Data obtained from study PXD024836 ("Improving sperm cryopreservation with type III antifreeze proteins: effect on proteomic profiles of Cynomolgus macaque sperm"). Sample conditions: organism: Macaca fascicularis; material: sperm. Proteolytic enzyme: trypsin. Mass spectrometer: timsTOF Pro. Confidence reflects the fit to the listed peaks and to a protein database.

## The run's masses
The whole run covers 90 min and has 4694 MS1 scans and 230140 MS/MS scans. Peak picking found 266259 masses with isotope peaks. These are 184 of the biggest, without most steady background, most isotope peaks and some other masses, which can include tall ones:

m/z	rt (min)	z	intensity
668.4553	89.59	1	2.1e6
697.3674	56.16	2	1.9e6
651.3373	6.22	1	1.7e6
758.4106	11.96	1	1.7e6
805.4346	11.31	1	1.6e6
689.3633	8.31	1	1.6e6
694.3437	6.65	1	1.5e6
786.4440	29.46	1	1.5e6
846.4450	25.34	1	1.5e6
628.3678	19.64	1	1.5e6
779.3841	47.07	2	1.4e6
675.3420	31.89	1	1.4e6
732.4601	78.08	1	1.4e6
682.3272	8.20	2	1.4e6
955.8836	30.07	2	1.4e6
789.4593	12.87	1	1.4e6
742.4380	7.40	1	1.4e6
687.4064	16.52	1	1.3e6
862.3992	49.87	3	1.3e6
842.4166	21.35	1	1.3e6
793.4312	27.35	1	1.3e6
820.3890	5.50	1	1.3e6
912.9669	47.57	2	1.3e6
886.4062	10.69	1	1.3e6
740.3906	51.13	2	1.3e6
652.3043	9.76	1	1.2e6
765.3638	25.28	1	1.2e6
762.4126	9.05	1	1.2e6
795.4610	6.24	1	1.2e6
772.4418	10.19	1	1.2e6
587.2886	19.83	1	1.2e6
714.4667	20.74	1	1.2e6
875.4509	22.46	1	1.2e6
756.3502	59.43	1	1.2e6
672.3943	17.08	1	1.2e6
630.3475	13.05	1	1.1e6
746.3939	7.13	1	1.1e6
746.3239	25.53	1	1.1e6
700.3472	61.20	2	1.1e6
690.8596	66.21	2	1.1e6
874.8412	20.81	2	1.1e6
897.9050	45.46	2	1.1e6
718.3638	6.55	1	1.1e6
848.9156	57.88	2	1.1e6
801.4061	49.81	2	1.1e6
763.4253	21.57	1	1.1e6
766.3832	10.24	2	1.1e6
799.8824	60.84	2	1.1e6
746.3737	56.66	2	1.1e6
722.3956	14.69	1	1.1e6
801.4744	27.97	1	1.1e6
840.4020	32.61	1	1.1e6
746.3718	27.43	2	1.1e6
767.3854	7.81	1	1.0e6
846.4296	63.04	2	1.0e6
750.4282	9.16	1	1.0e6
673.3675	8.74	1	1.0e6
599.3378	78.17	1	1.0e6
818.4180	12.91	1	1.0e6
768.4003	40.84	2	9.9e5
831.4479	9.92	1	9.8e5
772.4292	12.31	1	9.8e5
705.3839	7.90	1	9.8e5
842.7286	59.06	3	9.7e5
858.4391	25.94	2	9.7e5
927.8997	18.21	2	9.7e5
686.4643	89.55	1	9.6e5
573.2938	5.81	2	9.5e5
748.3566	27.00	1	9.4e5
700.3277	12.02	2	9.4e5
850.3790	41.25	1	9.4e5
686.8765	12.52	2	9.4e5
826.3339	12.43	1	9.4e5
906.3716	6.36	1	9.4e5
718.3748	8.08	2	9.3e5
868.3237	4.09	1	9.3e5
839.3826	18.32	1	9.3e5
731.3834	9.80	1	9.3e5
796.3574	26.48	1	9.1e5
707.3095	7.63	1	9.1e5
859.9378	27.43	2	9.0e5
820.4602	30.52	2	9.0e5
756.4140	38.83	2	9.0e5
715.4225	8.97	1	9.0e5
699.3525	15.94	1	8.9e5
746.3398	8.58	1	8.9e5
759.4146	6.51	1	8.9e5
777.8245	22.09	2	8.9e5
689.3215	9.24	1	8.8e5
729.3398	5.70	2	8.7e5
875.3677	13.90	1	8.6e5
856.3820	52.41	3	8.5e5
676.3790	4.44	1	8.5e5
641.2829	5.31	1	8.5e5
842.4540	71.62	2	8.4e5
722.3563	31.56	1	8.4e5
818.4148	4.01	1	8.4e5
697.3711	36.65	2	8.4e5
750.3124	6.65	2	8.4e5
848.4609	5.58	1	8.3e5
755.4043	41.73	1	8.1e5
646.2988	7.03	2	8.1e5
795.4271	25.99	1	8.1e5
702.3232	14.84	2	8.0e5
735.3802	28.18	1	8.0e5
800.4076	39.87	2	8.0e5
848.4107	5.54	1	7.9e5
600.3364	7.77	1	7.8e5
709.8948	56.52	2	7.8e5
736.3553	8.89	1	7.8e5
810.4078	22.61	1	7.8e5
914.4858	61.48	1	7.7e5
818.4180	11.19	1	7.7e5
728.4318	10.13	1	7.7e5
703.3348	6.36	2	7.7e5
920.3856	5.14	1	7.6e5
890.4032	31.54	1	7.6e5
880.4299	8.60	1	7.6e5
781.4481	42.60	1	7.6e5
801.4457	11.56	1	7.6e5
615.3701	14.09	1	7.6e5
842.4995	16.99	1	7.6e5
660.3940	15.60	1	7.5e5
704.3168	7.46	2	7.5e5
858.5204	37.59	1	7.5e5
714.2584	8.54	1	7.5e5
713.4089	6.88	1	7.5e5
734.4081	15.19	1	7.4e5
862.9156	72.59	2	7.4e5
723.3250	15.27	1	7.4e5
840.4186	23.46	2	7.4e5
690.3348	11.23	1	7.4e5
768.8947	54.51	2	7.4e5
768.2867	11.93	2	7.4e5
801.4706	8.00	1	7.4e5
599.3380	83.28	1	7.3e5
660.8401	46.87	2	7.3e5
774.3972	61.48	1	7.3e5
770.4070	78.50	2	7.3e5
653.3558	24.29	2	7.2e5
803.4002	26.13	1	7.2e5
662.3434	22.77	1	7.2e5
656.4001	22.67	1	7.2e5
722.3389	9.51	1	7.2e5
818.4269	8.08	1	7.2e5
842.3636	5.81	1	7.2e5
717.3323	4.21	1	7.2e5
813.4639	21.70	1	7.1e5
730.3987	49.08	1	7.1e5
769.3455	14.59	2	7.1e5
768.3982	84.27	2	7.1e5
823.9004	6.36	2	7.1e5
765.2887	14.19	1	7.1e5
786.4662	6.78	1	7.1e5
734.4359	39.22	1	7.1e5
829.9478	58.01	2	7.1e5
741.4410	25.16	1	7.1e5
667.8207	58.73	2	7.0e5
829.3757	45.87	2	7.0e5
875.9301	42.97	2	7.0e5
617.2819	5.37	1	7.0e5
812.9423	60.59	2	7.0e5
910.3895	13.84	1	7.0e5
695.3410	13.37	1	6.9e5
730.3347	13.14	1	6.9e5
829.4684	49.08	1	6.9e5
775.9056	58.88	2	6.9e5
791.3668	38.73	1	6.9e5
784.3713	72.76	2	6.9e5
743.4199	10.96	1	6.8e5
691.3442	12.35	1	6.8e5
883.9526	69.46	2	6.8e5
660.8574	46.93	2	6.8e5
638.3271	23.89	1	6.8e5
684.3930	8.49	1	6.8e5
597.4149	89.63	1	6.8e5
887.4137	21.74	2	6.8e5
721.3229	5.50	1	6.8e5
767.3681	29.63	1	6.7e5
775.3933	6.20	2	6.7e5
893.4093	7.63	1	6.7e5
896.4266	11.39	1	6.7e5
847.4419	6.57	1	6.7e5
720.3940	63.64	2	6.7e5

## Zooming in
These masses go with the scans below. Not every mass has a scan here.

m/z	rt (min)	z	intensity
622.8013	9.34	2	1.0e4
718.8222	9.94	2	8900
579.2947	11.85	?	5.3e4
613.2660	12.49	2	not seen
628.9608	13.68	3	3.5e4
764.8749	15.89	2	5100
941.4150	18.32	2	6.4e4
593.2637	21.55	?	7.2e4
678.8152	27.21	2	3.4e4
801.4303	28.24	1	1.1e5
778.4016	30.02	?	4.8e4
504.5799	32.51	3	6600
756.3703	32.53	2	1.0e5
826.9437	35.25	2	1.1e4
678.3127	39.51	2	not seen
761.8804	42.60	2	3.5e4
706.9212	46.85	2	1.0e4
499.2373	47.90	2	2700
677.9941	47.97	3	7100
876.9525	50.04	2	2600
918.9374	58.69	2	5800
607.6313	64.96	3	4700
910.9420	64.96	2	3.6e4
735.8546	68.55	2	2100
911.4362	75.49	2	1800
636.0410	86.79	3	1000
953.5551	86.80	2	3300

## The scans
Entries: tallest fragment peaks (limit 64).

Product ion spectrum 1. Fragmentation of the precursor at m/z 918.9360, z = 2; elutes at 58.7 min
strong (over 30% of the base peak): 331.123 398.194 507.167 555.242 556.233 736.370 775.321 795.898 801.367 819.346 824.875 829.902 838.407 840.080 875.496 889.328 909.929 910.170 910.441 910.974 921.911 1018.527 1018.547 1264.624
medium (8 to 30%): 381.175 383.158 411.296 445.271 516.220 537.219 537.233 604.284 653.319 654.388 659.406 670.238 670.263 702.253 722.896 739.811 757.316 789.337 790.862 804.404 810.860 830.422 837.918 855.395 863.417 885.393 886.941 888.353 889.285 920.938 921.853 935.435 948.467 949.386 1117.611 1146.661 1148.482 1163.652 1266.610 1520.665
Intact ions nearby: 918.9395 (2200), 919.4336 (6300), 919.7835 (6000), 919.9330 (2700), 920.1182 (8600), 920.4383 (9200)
What each peak is: y4 445.271, y6 659.406, y9 1018.547, y10 1117.611, y11 1264.624, y14++ 804.404, b3 331.123, b7 819.346, b13 1520.665, y14-NH3++ 795.898, b5-H2O 555.242, b5-NH3 556.233, p-CH4SO++ 886.941, p-H2O++ 909.929, p-NH3++ 910.441
First choice: NDTLEM[Oxidation]VEETTLQGLK (confidence 99%)

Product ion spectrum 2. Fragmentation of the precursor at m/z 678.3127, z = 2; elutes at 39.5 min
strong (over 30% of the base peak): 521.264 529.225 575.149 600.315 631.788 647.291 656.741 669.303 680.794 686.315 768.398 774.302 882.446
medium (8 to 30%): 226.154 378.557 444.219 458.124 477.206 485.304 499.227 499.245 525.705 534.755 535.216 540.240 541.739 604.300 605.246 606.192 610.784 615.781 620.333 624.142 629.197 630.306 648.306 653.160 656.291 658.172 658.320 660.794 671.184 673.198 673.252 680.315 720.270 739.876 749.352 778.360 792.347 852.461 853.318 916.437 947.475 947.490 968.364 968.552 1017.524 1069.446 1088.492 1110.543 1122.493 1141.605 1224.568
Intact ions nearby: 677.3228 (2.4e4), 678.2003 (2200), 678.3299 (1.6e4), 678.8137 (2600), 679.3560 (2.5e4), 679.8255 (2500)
What each peak is: y5 521.264, y6 620.333, y11 1224.568, p-H2O++ 669.303
First choice: MDIDNFVGSTTR (confidence 90%)

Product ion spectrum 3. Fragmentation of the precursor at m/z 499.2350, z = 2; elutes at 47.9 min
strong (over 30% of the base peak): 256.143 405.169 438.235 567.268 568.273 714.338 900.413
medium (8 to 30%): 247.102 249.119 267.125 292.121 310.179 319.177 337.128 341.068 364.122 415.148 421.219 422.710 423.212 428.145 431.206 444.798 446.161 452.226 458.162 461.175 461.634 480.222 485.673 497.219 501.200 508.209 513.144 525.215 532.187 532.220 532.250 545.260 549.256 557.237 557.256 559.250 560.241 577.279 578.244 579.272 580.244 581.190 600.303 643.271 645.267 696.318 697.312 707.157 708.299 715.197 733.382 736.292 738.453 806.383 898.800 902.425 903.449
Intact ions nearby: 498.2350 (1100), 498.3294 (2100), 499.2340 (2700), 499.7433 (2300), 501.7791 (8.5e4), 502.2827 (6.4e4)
What each peak is: y2 310.179, y3 438.235, y4 567.268, y5 714.338, y6 900.413, b3 431.206, b4 560.241, y4-H2O 549.256, y5-H2O 696.318, y5-NH3 697.312, a2 256.143, a4 532.250
First choice: PWFEQYK (confidence 98%)

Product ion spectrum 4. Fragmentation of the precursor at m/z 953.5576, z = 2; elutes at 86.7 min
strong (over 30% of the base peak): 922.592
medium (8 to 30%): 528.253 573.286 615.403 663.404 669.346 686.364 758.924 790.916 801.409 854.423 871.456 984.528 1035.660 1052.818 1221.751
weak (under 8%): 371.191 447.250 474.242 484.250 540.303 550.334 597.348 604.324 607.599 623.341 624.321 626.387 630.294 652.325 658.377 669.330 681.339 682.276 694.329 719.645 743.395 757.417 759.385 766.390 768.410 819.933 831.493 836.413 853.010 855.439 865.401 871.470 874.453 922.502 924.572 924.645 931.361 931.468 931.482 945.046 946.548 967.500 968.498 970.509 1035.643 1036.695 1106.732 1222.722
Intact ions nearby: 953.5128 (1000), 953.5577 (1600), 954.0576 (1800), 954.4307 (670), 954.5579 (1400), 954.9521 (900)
What each peak is: y5 615.403, y8 922.592, y9 1035.660, b5 573.286, b6 686.364, b8 871.456, b9 984.528, b6-NH3 669.346, b8-NH3 854.423, b9-NH3 967.500, a6 658.377, p-NH3++ 945.046, internal LQE 371.191, internal PPILEL 663.404
First choice: TTLQELNAIPPILELLK (confidence 90%)

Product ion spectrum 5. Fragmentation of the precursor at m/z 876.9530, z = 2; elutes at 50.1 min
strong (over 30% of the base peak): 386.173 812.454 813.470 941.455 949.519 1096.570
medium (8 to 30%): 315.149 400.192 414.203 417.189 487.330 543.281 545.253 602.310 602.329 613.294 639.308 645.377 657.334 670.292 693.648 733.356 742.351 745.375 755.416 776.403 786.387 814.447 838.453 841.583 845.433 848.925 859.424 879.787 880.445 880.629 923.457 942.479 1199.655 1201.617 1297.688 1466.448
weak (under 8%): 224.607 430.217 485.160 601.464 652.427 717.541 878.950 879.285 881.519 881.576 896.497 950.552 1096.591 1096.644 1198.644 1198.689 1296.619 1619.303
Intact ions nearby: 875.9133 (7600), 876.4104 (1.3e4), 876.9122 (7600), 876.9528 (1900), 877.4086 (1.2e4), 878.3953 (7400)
What each peak is: y6 602.329, y8 812.454, y9 949.519, y10 1096.591, y15++ 755.416, b3 315.149, b7 657.334, b9 941.455, b15++ 733.356, b8-H2O 786.387, b9-H2O 923.457
First choice: GWAAAVTFHPLAGGELR (confidence 90%)

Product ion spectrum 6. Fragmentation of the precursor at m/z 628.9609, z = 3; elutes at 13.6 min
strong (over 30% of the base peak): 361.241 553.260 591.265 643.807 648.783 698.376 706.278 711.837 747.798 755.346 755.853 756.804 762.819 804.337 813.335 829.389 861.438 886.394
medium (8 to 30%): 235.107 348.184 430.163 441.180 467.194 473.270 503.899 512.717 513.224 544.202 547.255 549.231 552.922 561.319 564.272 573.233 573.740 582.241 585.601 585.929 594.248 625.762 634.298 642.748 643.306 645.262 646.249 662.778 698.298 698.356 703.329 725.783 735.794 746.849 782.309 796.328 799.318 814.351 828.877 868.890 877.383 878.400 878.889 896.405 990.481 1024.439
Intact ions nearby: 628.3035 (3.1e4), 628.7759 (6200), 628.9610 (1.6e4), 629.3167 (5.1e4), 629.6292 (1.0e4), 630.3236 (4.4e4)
What each peak is: none made
First choice: none found

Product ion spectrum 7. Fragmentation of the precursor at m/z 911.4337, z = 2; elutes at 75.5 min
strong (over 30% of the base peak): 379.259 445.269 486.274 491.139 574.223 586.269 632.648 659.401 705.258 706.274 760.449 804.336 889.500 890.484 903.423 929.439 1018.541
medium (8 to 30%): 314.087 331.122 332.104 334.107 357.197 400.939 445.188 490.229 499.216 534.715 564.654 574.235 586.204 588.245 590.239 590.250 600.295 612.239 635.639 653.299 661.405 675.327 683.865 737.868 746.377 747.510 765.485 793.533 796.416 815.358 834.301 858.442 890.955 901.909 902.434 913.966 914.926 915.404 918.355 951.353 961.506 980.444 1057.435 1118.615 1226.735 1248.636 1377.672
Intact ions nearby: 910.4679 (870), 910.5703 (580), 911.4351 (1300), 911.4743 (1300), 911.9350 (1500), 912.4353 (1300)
Against scan 1, the neutral mass is about 15.00 Da lighter. The peaks in common include that scan's y4, y6 and y9. Moved by the same mass: that scan's b7 to 804.336.
What each peak is: y4 445.269, y6 659.401, y7 760.449, y8 889.500, y9 1018.541, y11 1248.636, y12 1377.672, y14++ 796.416, b3 332.104, b4 445.188, b5 574.235, b6 705.258, b7 804.336, p-H2O++ 902.434
First choice: N[Deamidated]DTLEMVEETTLQGLK (confidence 90%)

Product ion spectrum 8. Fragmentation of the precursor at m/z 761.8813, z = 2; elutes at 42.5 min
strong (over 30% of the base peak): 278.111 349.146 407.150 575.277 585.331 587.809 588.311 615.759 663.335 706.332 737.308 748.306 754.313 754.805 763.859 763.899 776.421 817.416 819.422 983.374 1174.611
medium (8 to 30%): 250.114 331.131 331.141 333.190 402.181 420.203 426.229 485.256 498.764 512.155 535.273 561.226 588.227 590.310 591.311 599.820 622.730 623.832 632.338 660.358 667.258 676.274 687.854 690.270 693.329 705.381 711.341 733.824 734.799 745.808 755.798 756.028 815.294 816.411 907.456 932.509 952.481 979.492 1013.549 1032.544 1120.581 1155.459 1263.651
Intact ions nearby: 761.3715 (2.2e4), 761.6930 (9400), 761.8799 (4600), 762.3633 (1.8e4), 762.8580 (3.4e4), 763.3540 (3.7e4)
What each peak is: y5 535.273, y6 663.335, y7 776.421, y8 907.456, y11 1174.611, y11++ 587.809, b2 278.111, b3 349.146, a2 250.114, y11++ M+1 588.311
First choice: NYAPVAMLQSATTR (confidence 90%)
Probably co-isolated: MQAASTLIDGLSGEK (2+, m/z 760.88): b3 331.141, y4 420.203, y6 590.310, y10 1032.544

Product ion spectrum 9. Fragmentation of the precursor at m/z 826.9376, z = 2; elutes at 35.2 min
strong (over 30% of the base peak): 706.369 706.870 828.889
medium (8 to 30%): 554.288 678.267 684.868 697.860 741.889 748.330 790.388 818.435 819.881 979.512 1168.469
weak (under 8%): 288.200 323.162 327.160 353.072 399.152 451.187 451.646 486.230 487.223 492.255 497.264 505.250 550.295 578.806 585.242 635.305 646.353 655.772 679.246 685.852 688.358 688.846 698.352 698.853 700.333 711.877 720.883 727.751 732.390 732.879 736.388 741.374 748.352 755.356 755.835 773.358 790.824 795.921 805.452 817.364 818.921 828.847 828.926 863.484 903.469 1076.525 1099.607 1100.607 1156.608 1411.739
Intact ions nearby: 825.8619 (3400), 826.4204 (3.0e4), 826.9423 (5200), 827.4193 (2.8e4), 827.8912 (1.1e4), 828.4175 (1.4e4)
What each peak is: y2 288.200, y4 505.250, y6 790.388, y7 903.469, y9 1099.607, y9++ 550.295, y10 1156.608, y10++ 578.806, y13 1411.739, y13++ 706.369, y14++ 741.889, b6 497.264, b7 554.288, b10 863.484, y6-NH3 773.358, y13-NH3++ 697.860, y14-H2O++ 732.879, b9-H2O 732.390, p-NH3++ 818.435, internal APGT 327.160, y13++ M+1 706.870, y9 M+1 1100.607
First choice: GIAPGTGPVINK[Carbamyl]GC[Carbamidomethyl]LR (confidence 85%)

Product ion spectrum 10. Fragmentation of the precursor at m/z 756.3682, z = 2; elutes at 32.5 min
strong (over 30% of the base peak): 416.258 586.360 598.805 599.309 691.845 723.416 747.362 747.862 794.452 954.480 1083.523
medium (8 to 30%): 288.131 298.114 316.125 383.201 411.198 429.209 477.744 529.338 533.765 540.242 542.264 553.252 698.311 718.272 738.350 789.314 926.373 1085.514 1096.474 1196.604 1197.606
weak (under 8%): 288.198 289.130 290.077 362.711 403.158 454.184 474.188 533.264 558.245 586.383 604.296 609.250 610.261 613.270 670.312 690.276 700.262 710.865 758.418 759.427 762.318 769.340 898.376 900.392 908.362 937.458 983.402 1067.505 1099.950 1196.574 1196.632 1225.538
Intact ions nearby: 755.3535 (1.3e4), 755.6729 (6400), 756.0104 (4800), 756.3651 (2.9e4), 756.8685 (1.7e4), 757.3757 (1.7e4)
What each peak is: y2 288.198, y4 416.258, y5 529.338, y6 586.360, y7 723.416, y8 794.452, y9 954.480, y9++ 477.744, y10 1083.523, y10++ 542.264, y11 1196.604, y11++ 598.805, y12++ 691.845, b2 316.125, b3 429.209, b4 558.245, b5 718.272, b6 789.314, b7 926.373, b9 1096.474, y9-NH3 937.458, y10-H2O++ 533.264, b2-H2O 298.114, b3-H2O 411.198, b4-H2O 540.242, b5-H2O 700.262, b7-H2O 908.362, a2 288.131, a7 898.376, p-H2O++ 747.362, internal EC[Carbamidomethyl] 290.077, internal IEC[Carbamidomethyl] 403.158, y11++ M+1 599.309, p-H2O++ M+1 747.862, y11 M+1 1197.606
First choice: EWIEC[Carbamidomethyl]AHGIGAIR (confidence 99%)

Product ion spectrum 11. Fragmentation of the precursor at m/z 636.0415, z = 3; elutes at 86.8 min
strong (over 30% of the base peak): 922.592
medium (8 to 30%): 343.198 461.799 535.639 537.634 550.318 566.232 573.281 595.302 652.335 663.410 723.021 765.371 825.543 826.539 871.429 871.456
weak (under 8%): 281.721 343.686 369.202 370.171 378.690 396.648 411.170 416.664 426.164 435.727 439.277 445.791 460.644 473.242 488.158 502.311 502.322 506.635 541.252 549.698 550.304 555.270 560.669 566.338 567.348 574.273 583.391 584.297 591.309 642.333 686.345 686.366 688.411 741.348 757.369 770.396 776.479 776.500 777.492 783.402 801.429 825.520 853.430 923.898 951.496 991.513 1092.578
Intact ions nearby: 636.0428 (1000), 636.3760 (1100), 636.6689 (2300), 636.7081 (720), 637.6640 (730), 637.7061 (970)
The same neutral mass as scan 4, in a different charge state and at about the same time. The peaks in common include that scan's b5, b6, b8 and y8.
What each peak is: y4 502.322, y7 825.543, y8 922.592, y8++ 461.799, b5 573.281, b6 686.366, b8 871.456, b5-H2O 555.270, b8-H2O 853.430, internal TLQ 343.198, internal PPILE 550.318, y7 M+1 826.539
First choice: TTLQELNAIPPILELLK (confidence 90%)

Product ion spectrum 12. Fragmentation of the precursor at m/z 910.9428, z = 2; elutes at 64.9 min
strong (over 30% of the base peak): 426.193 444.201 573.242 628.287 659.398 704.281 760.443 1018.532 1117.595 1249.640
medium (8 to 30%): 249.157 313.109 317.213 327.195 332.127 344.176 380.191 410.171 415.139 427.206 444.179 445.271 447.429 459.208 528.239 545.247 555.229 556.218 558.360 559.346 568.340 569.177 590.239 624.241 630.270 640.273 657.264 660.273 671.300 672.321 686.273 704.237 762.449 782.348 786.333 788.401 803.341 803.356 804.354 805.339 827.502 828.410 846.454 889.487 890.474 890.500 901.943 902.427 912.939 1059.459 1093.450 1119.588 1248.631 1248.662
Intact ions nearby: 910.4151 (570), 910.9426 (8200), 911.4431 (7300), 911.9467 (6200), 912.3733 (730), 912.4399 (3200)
Relative to scan 7, this peptide measures about 0.98 Da lighter. Shared peaks include scan 7's y4, y6, y7, y8, y9 and y11. Shifted by that mass: that scan's b4 to 444.201, b5 to 573.242, b6 to 704.281, b7 to 803.356.
What each peak is: y3 317.213, y4 445.271, y5 558.360, y6 659.398, y7 760.443, y8 889.487, y9 1018.532, y10 1117.595, y11 1248.631, b4 444.201, b5 573.242, b6 704.281, b7 803.356, b3-H2O 313.109, b4-H2O 426.193, b5-H2O 555.229, b5-NH3 556.218, b6-H2O 686.273, b7-NH3 786.333, a5 545.247, p-H2O++ 901.943, p-NH3++ 902.427, internal TLE 344.176, y11 M+1 1249.640
First choice: NDTLEMVEETTLQGLK (confidence 99%)

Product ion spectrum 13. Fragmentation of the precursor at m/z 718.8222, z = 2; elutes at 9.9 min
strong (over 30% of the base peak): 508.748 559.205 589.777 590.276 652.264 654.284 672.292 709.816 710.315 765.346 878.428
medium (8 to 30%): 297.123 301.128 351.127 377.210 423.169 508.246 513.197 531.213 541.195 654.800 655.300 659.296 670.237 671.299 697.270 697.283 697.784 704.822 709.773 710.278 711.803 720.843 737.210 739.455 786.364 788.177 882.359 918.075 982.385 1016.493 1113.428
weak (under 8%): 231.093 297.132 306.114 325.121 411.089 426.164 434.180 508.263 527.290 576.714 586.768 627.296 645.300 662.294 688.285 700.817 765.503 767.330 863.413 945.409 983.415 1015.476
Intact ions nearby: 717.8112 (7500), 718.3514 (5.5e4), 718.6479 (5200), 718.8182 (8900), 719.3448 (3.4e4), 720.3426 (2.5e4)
What each peak is: y3 377.210, y5 652.264, y6 765.346, y7 878.428, y8 1015.476, y8++ 508.246, y9++ 589.777, b4 559.205, b5 672.292, b7 945.409, b4-H2O 541.195, b5-H2O 654.284, a2 231.093, a4 531.213, p-H2O++ 709.816, internal YH 301.128, internal YHIL 527.290, y9++ M+1 590.276, p-H2O++ M+1 710.315
First choice: EEYHILC[Carbamidomethyl]DTTR (confidence 99%)

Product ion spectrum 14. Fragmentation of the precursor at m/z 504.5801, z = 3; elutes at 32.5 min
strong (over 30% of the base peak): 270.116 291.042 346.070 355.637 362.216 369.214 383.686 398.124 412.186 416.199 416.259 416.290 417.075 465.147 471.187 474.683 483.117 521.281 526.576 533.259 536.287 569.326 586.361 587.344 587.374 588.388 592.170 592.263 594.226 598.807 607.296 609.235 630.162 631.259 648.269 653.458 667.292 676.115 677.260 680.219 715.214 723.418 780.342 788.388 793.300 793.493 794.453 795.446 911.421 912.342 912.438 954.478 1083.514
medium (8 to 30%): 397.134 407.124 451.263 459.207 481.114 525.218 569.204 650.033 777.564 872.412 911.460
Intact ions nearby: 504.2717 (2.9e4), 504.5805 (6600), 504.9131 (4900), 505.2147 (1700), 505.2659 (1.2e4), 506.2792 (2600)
Same neutral mass as scan 10, in a different charge state and at about the same time. Shared peaks include that scan's y4, y6, y7, y8, y9 and y11++.
What each peak is: y4 416.259, y6 586.361, y7 723.418, y7++ 362.216, y8 794.453, y9 954.478, y11++ 598.807, y10-H2O++ 533.259
First choice: EWIEC[Carbamidomethyl]AHGIGAIR (confidence 99%)

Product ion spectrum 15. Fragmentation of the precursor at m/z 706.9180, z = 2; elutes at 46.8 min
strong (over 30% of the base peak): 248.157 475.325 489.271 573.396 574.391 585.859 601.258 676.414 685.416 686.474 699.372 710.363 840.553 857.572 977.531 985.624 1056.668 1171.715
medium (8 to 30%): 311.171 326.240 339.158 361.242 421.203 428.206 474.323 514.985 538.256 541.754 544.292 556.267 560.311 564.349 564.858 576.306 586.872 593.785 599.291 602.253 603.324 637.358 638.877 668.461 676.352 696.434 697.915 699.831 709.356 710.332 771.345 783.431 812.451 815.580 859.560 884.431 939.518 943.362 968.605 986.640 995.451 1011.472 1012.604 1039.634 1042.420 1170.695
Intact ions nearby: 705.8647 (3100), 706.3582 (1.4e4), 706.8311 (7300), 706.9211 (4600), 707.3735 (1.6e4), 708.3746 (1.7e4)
What each peak is: y2 248.157, y3 361.242, y4 474.323, y5 573.396, y6 686.474, y7 857.572, y8 985.624, y9 1056.668, y10 1170.695, y10++ 585.859, b4 428.206, b5 556.267, b8 939.518, y6-H2O 668.461, y7-NH3 840.553, y8-NH3 968.605, y9-NH3 1039.634, b3-H2O 339.158, b5-H2O 538.256, b6-H2O 709.356, b6-NH3 710.332, p-H2O++ 697.915, internal IVL 326.240
First choice: EINAQK[Carbamyl]IVLITK (confidence 90%)

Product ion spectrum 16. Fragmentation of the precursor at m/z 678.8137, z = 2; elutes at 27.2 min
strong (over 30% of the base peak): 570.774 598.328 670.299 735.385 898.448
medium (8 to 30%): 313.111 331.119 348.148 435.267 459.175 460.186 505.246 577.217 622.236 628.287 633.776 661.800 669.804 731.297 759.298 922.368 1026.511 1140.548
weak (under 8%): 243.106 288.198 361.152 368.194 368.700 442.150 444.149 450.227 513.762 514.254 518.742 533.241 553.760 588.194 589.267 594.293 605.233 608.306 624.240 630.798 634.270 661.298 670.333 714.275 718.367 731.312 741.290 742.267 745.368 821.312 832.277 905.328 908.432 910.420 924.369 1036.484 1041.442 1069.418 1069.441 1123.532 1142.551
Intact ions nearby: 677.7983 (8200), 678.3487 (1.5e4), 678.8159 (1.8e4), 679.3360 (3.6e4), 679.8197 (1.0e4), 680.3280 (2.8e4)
What each peak is: y2 288.198, y3 435.267, y4 598.328, y5 735.385, y5++ 368.194, y6 898.448, y7 1026.511, y7++ 513.762, y8 1140.548, y8++ 570.774, y9++ 628.287, b3 331.119, b4 459.175, b5 622.236, b6 759.298, b7 922.368, b8 1069.441, y5-NH3 718.367, y7-NH3++ 505.246, y8-NH3 1123.532, b3-H2O 313.111, b4-NH3 442.150, b6-H2O 741.290, b6-NH3 742.267, b7-NH3 905.328, p-H2O++ 669.804, p-NH3++ 670.299, internal NQ 243.106
First choice: TDNQYHYFLR (confidence 99%)

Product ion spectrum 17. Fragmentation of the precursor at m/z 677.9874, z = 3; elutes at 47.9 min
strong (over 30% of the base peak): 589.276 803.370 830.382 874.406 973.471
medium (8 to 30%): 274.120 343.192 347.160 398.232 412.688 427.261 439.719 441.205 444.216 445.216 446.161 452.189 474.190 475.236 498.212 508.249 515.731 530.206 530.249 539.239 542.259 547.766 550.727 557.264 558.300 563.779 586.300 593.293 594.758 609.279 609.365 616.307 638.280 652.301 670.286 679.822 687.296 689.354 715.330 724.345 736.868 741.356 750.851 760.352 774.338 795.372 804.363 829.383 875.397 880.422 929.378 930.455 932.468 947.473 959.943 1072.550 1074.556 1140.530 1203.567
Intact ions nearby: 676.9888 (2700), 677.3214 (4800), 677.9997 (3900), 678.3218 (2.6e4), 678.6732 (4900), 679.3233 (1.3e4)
What each peak is: y4 589.276, y6 803.370, y7 874.406, y8 973.471, y9 1072.550, y10 1203.567, y17++ 959.943, b2 274.120, b4 444.216, b6 586.300, b8 829.383, y10-H2O++ 593.293, y12-NH3++ 715.330, y13-NH3++ 750.851, b11-H2O 1140.530, a6 558.300
First choice: LC[Carbamidomethyl]GIAAENMVVADVYNHR (confidence 99%)

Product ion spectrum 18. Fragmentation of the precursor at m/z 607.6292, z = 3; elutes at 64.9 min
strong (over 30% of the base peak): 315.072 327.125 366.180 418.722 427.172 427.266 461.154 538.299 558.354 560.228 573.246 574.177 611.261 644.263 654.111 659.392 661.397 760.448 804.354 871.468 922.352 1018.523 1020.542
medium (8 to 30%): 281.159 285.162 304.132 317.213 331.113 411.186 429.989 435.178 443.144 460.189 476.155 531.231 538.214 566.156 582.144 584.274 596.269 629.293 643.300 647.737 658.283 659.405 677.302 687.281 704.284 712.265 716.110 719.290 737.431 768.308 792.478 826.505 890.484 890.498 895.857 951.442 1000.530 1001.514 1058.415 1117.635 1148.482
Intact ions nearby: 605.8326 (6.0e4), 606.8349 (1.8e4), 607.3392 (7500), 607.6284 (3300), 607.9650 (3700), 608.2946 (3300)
The same neutral mass as scan 12, at another charge and at about the same time. Recurring here: that scan's b5, b6, y3, y5, y6, y7 and y9.
What each peak is: y3 317.213, y5 558.354, y6 659.405, y7 760.448, y9 1018.523, b5 573.246, b6 704.284, y8-H2O 871.468, y9-H2O 1000.530, y9-NH3 1001.514, b4-NH3 427.172
First choice: NDTLEMVEETTLQGLK (confidence 90%)

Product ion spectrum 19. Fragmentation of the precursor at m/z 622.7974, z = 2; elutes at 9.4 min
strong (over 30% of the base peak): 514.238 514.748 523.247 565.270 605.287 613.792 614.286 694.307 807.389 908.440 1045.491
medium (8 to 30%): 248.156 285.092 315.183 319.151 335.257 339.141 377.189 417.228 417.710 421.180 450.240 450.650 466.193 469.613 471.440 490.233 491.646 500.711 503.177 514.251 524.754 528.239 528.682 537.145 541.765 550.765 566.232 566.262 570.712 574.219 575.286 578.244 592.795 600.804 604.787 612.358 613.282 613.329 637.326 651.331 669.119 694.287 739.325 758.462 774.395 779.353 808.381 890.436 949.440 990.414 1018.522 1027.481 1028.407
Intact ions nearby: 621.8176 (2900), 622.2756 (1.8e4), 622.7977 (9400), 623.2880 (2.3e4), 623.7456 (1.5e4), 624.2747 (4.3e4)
What each peak is: y3 450.240, y4 565.270, y5 694.307, y6 807.389, y7 908.440, y8 1045.491, y8++ 523.247, y5-NH3++ 339.141, y7-H2O 890.436, y8-H2O 1027.481, y8-H2O++ 514.251, b3-H2O 319.151, b4-NH3 421.180, p-H2O++ 613.792, p-NH3++ 614.286
First choice: QAHTLEDFQR (confidence 99%)

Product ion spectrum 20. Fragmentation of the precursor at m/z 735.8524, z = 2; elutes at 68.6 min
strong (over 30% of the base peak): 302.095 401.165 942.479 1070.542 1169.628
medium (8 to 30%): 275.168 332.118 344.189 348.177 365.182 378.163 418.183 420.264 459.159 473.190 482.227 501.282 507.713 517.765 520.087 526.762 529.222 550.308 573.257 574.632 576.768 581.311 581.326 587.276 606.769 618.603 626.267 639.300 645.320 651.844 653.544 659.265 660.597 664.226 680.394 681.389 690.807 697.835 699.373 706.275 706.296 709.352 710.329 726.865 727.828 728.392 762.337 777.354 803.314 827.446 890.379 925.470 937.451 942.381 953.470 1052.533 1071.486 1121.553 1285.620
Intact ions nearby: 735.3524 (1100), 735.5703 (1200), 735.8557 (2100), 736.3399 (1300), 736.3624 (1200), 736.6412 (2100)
What each peak is: y5 581.326, y6 680.394, y7 827.446, y8 942.479, y9 1070.542, y10 1169.628, b3 302.095, b4 401.165, b5 529.222, b8 890.379, y8-NH3 925.470, y9-H2O 1052.533, y9-H2O++ 526.762
First choice: DADVQN[Deamidated]FVSFISK (confidence 75%)

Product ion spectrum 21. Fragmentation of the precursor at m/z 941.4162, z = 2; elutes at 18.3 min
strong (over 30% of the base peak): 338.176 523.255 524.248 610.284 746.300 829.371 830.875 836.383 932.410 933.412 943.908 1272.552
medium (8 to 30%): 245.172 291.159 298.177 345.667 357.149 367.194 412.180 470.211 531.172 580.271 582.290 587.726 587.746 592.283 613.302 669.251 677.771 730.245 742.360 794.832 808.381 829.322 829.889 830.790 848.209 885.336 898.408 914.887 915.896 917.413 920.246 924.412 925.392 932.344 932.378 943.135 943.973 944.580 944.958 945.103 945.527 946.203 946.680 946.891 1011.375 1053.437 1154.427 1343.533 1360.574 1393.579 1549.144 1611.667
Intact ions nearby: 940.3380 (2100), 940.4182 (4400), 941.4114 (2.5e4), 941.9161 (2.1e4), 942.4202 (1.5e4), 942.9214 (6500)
What each peak is: y6 742.360, y11 1272.552, y15++ 829.371, b3 338.176, b5 523.255, b6 610.284, b8 836.383, b10 1053.437, b14++ 746.300, b6-H2O 592.283, a6 582.290, a8 808.381, p-H2O++ 932.410, internal YTF 412.180
First choice: SHLGQSPEGC[Carbamidomethyl]SSYTFPK (confidence 30%)

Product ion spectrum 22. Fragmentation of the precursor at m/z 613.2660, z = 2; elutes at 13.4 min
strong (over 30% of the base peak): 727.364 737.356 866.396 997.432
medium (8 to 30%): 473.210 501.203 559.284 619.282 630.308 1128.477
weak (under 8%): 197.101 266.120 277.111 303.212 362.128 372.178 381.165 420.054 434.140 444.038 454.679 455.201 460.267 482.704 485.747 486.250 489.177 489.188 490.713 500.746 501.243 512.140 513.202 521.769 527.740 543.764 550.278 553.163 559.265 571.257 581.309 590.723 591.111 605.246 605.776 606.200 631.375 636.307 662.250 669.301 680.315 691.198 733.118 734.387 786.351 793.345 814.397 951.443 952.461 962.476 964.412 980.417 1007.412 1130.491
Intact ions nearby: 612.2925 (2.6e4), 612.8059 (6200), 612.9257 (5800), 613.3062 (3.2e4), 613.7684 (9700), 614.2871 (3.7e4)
What each peak is: y5 636.307, y6 737.356, y7 866.396, y8 997.432, y9 1128.477, b4 489.177, y5-NH3 619.282, y8-NH3 980.417, y8-NH3++ 490.713
First choice: PMMETQMTTR (confidence 99%)

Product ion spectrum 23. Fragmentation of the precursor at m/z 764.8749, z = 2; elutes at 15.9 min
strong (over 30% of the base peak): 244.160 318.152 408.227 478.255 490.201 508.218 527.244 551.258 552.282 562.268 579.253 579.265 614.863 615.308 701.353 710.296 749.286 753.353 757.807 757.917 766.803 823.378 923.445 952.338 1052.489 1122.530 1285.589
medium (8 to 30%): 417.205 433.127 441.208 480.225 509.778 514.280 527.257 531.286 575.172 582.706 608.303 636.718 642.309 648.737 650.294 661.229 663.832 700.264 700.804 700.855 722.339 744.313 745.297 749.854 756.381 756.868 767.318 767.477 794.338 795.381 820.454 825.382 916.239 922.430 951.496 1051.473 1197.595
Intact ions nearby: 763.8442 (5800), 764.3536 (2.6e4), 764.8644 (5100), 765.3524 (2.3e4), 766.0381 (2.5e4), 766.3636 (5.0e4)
What each peak is: y2 244.160, y4 478.255, y11++ 608.303, y13++ 700.855, b6 508.218, b7 579.265, b8 710.296, b9 823.378, b10 922.430, b11 1051.473, b12 1122.530, b13 1285.589, y11-H2O 1197.595, y12-NH3++ 663.832, a6 480.225, a9 795.381, p-NH3++ 756.381, y13++ M+1 701.353
First choice: AGGQGHAMIVEAYPK (confidence 99%)

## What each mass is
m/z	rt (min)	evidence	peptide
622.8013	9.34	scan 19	QAHTLEDFQR
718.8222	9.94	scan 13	EEYHILC[Carbamidomethyl]DTTR
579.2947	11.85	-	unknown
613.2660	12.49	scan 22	PMMETQMTTR
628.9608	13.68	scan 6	unknown
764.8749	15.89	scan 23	AGGQGHAMIVEAYPK
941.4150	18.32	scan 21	SHLGQSPEGC[Carbamidomethyl]SSYTFPK (only a guess)
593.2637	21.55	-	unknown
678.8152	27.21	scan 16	TDNQYHYFLR
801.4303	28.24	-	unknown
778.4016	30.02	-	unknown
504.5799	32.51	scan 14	EWIEC[Carbamidomethyl]AHGIGAIR
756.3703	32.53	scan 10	EWIEC[Carbamidomethyl]AHGIGAIR
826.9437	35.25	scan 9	GIAPGTGPVINK[Carbamyl]GC[Carbamidomethyl]LR
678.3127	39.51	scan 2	MDIDNFVGSTTR
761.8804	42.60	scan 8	NYAPVAMLQSATTR
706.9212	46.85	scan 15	EINAQK[Carbamyl]IVLITK
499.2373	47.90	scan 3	PWFEQYK
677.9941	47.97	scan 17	LC[Carbamidomethyl]GIAAENMVVADVYNHR
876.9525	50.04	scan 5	GWAAAVTFHPLAGGELR
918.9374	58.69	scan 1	NDTLEM[Oxidation]VEETTLQGLK
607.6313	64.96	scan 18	NDTLEMVEETTLQGLK
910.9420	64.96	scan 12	NDTLEMVEETTLQGLK
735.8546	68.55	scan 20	DADVQN[Deamidated]FVSFISK (uncertain)
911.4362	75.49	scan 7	N[Deamidated]DTLEMVEETTLQGLK
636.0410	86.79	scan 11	TTLQELNAIPPILELLK
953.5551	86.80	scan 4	TTLQELNAIPPILELLK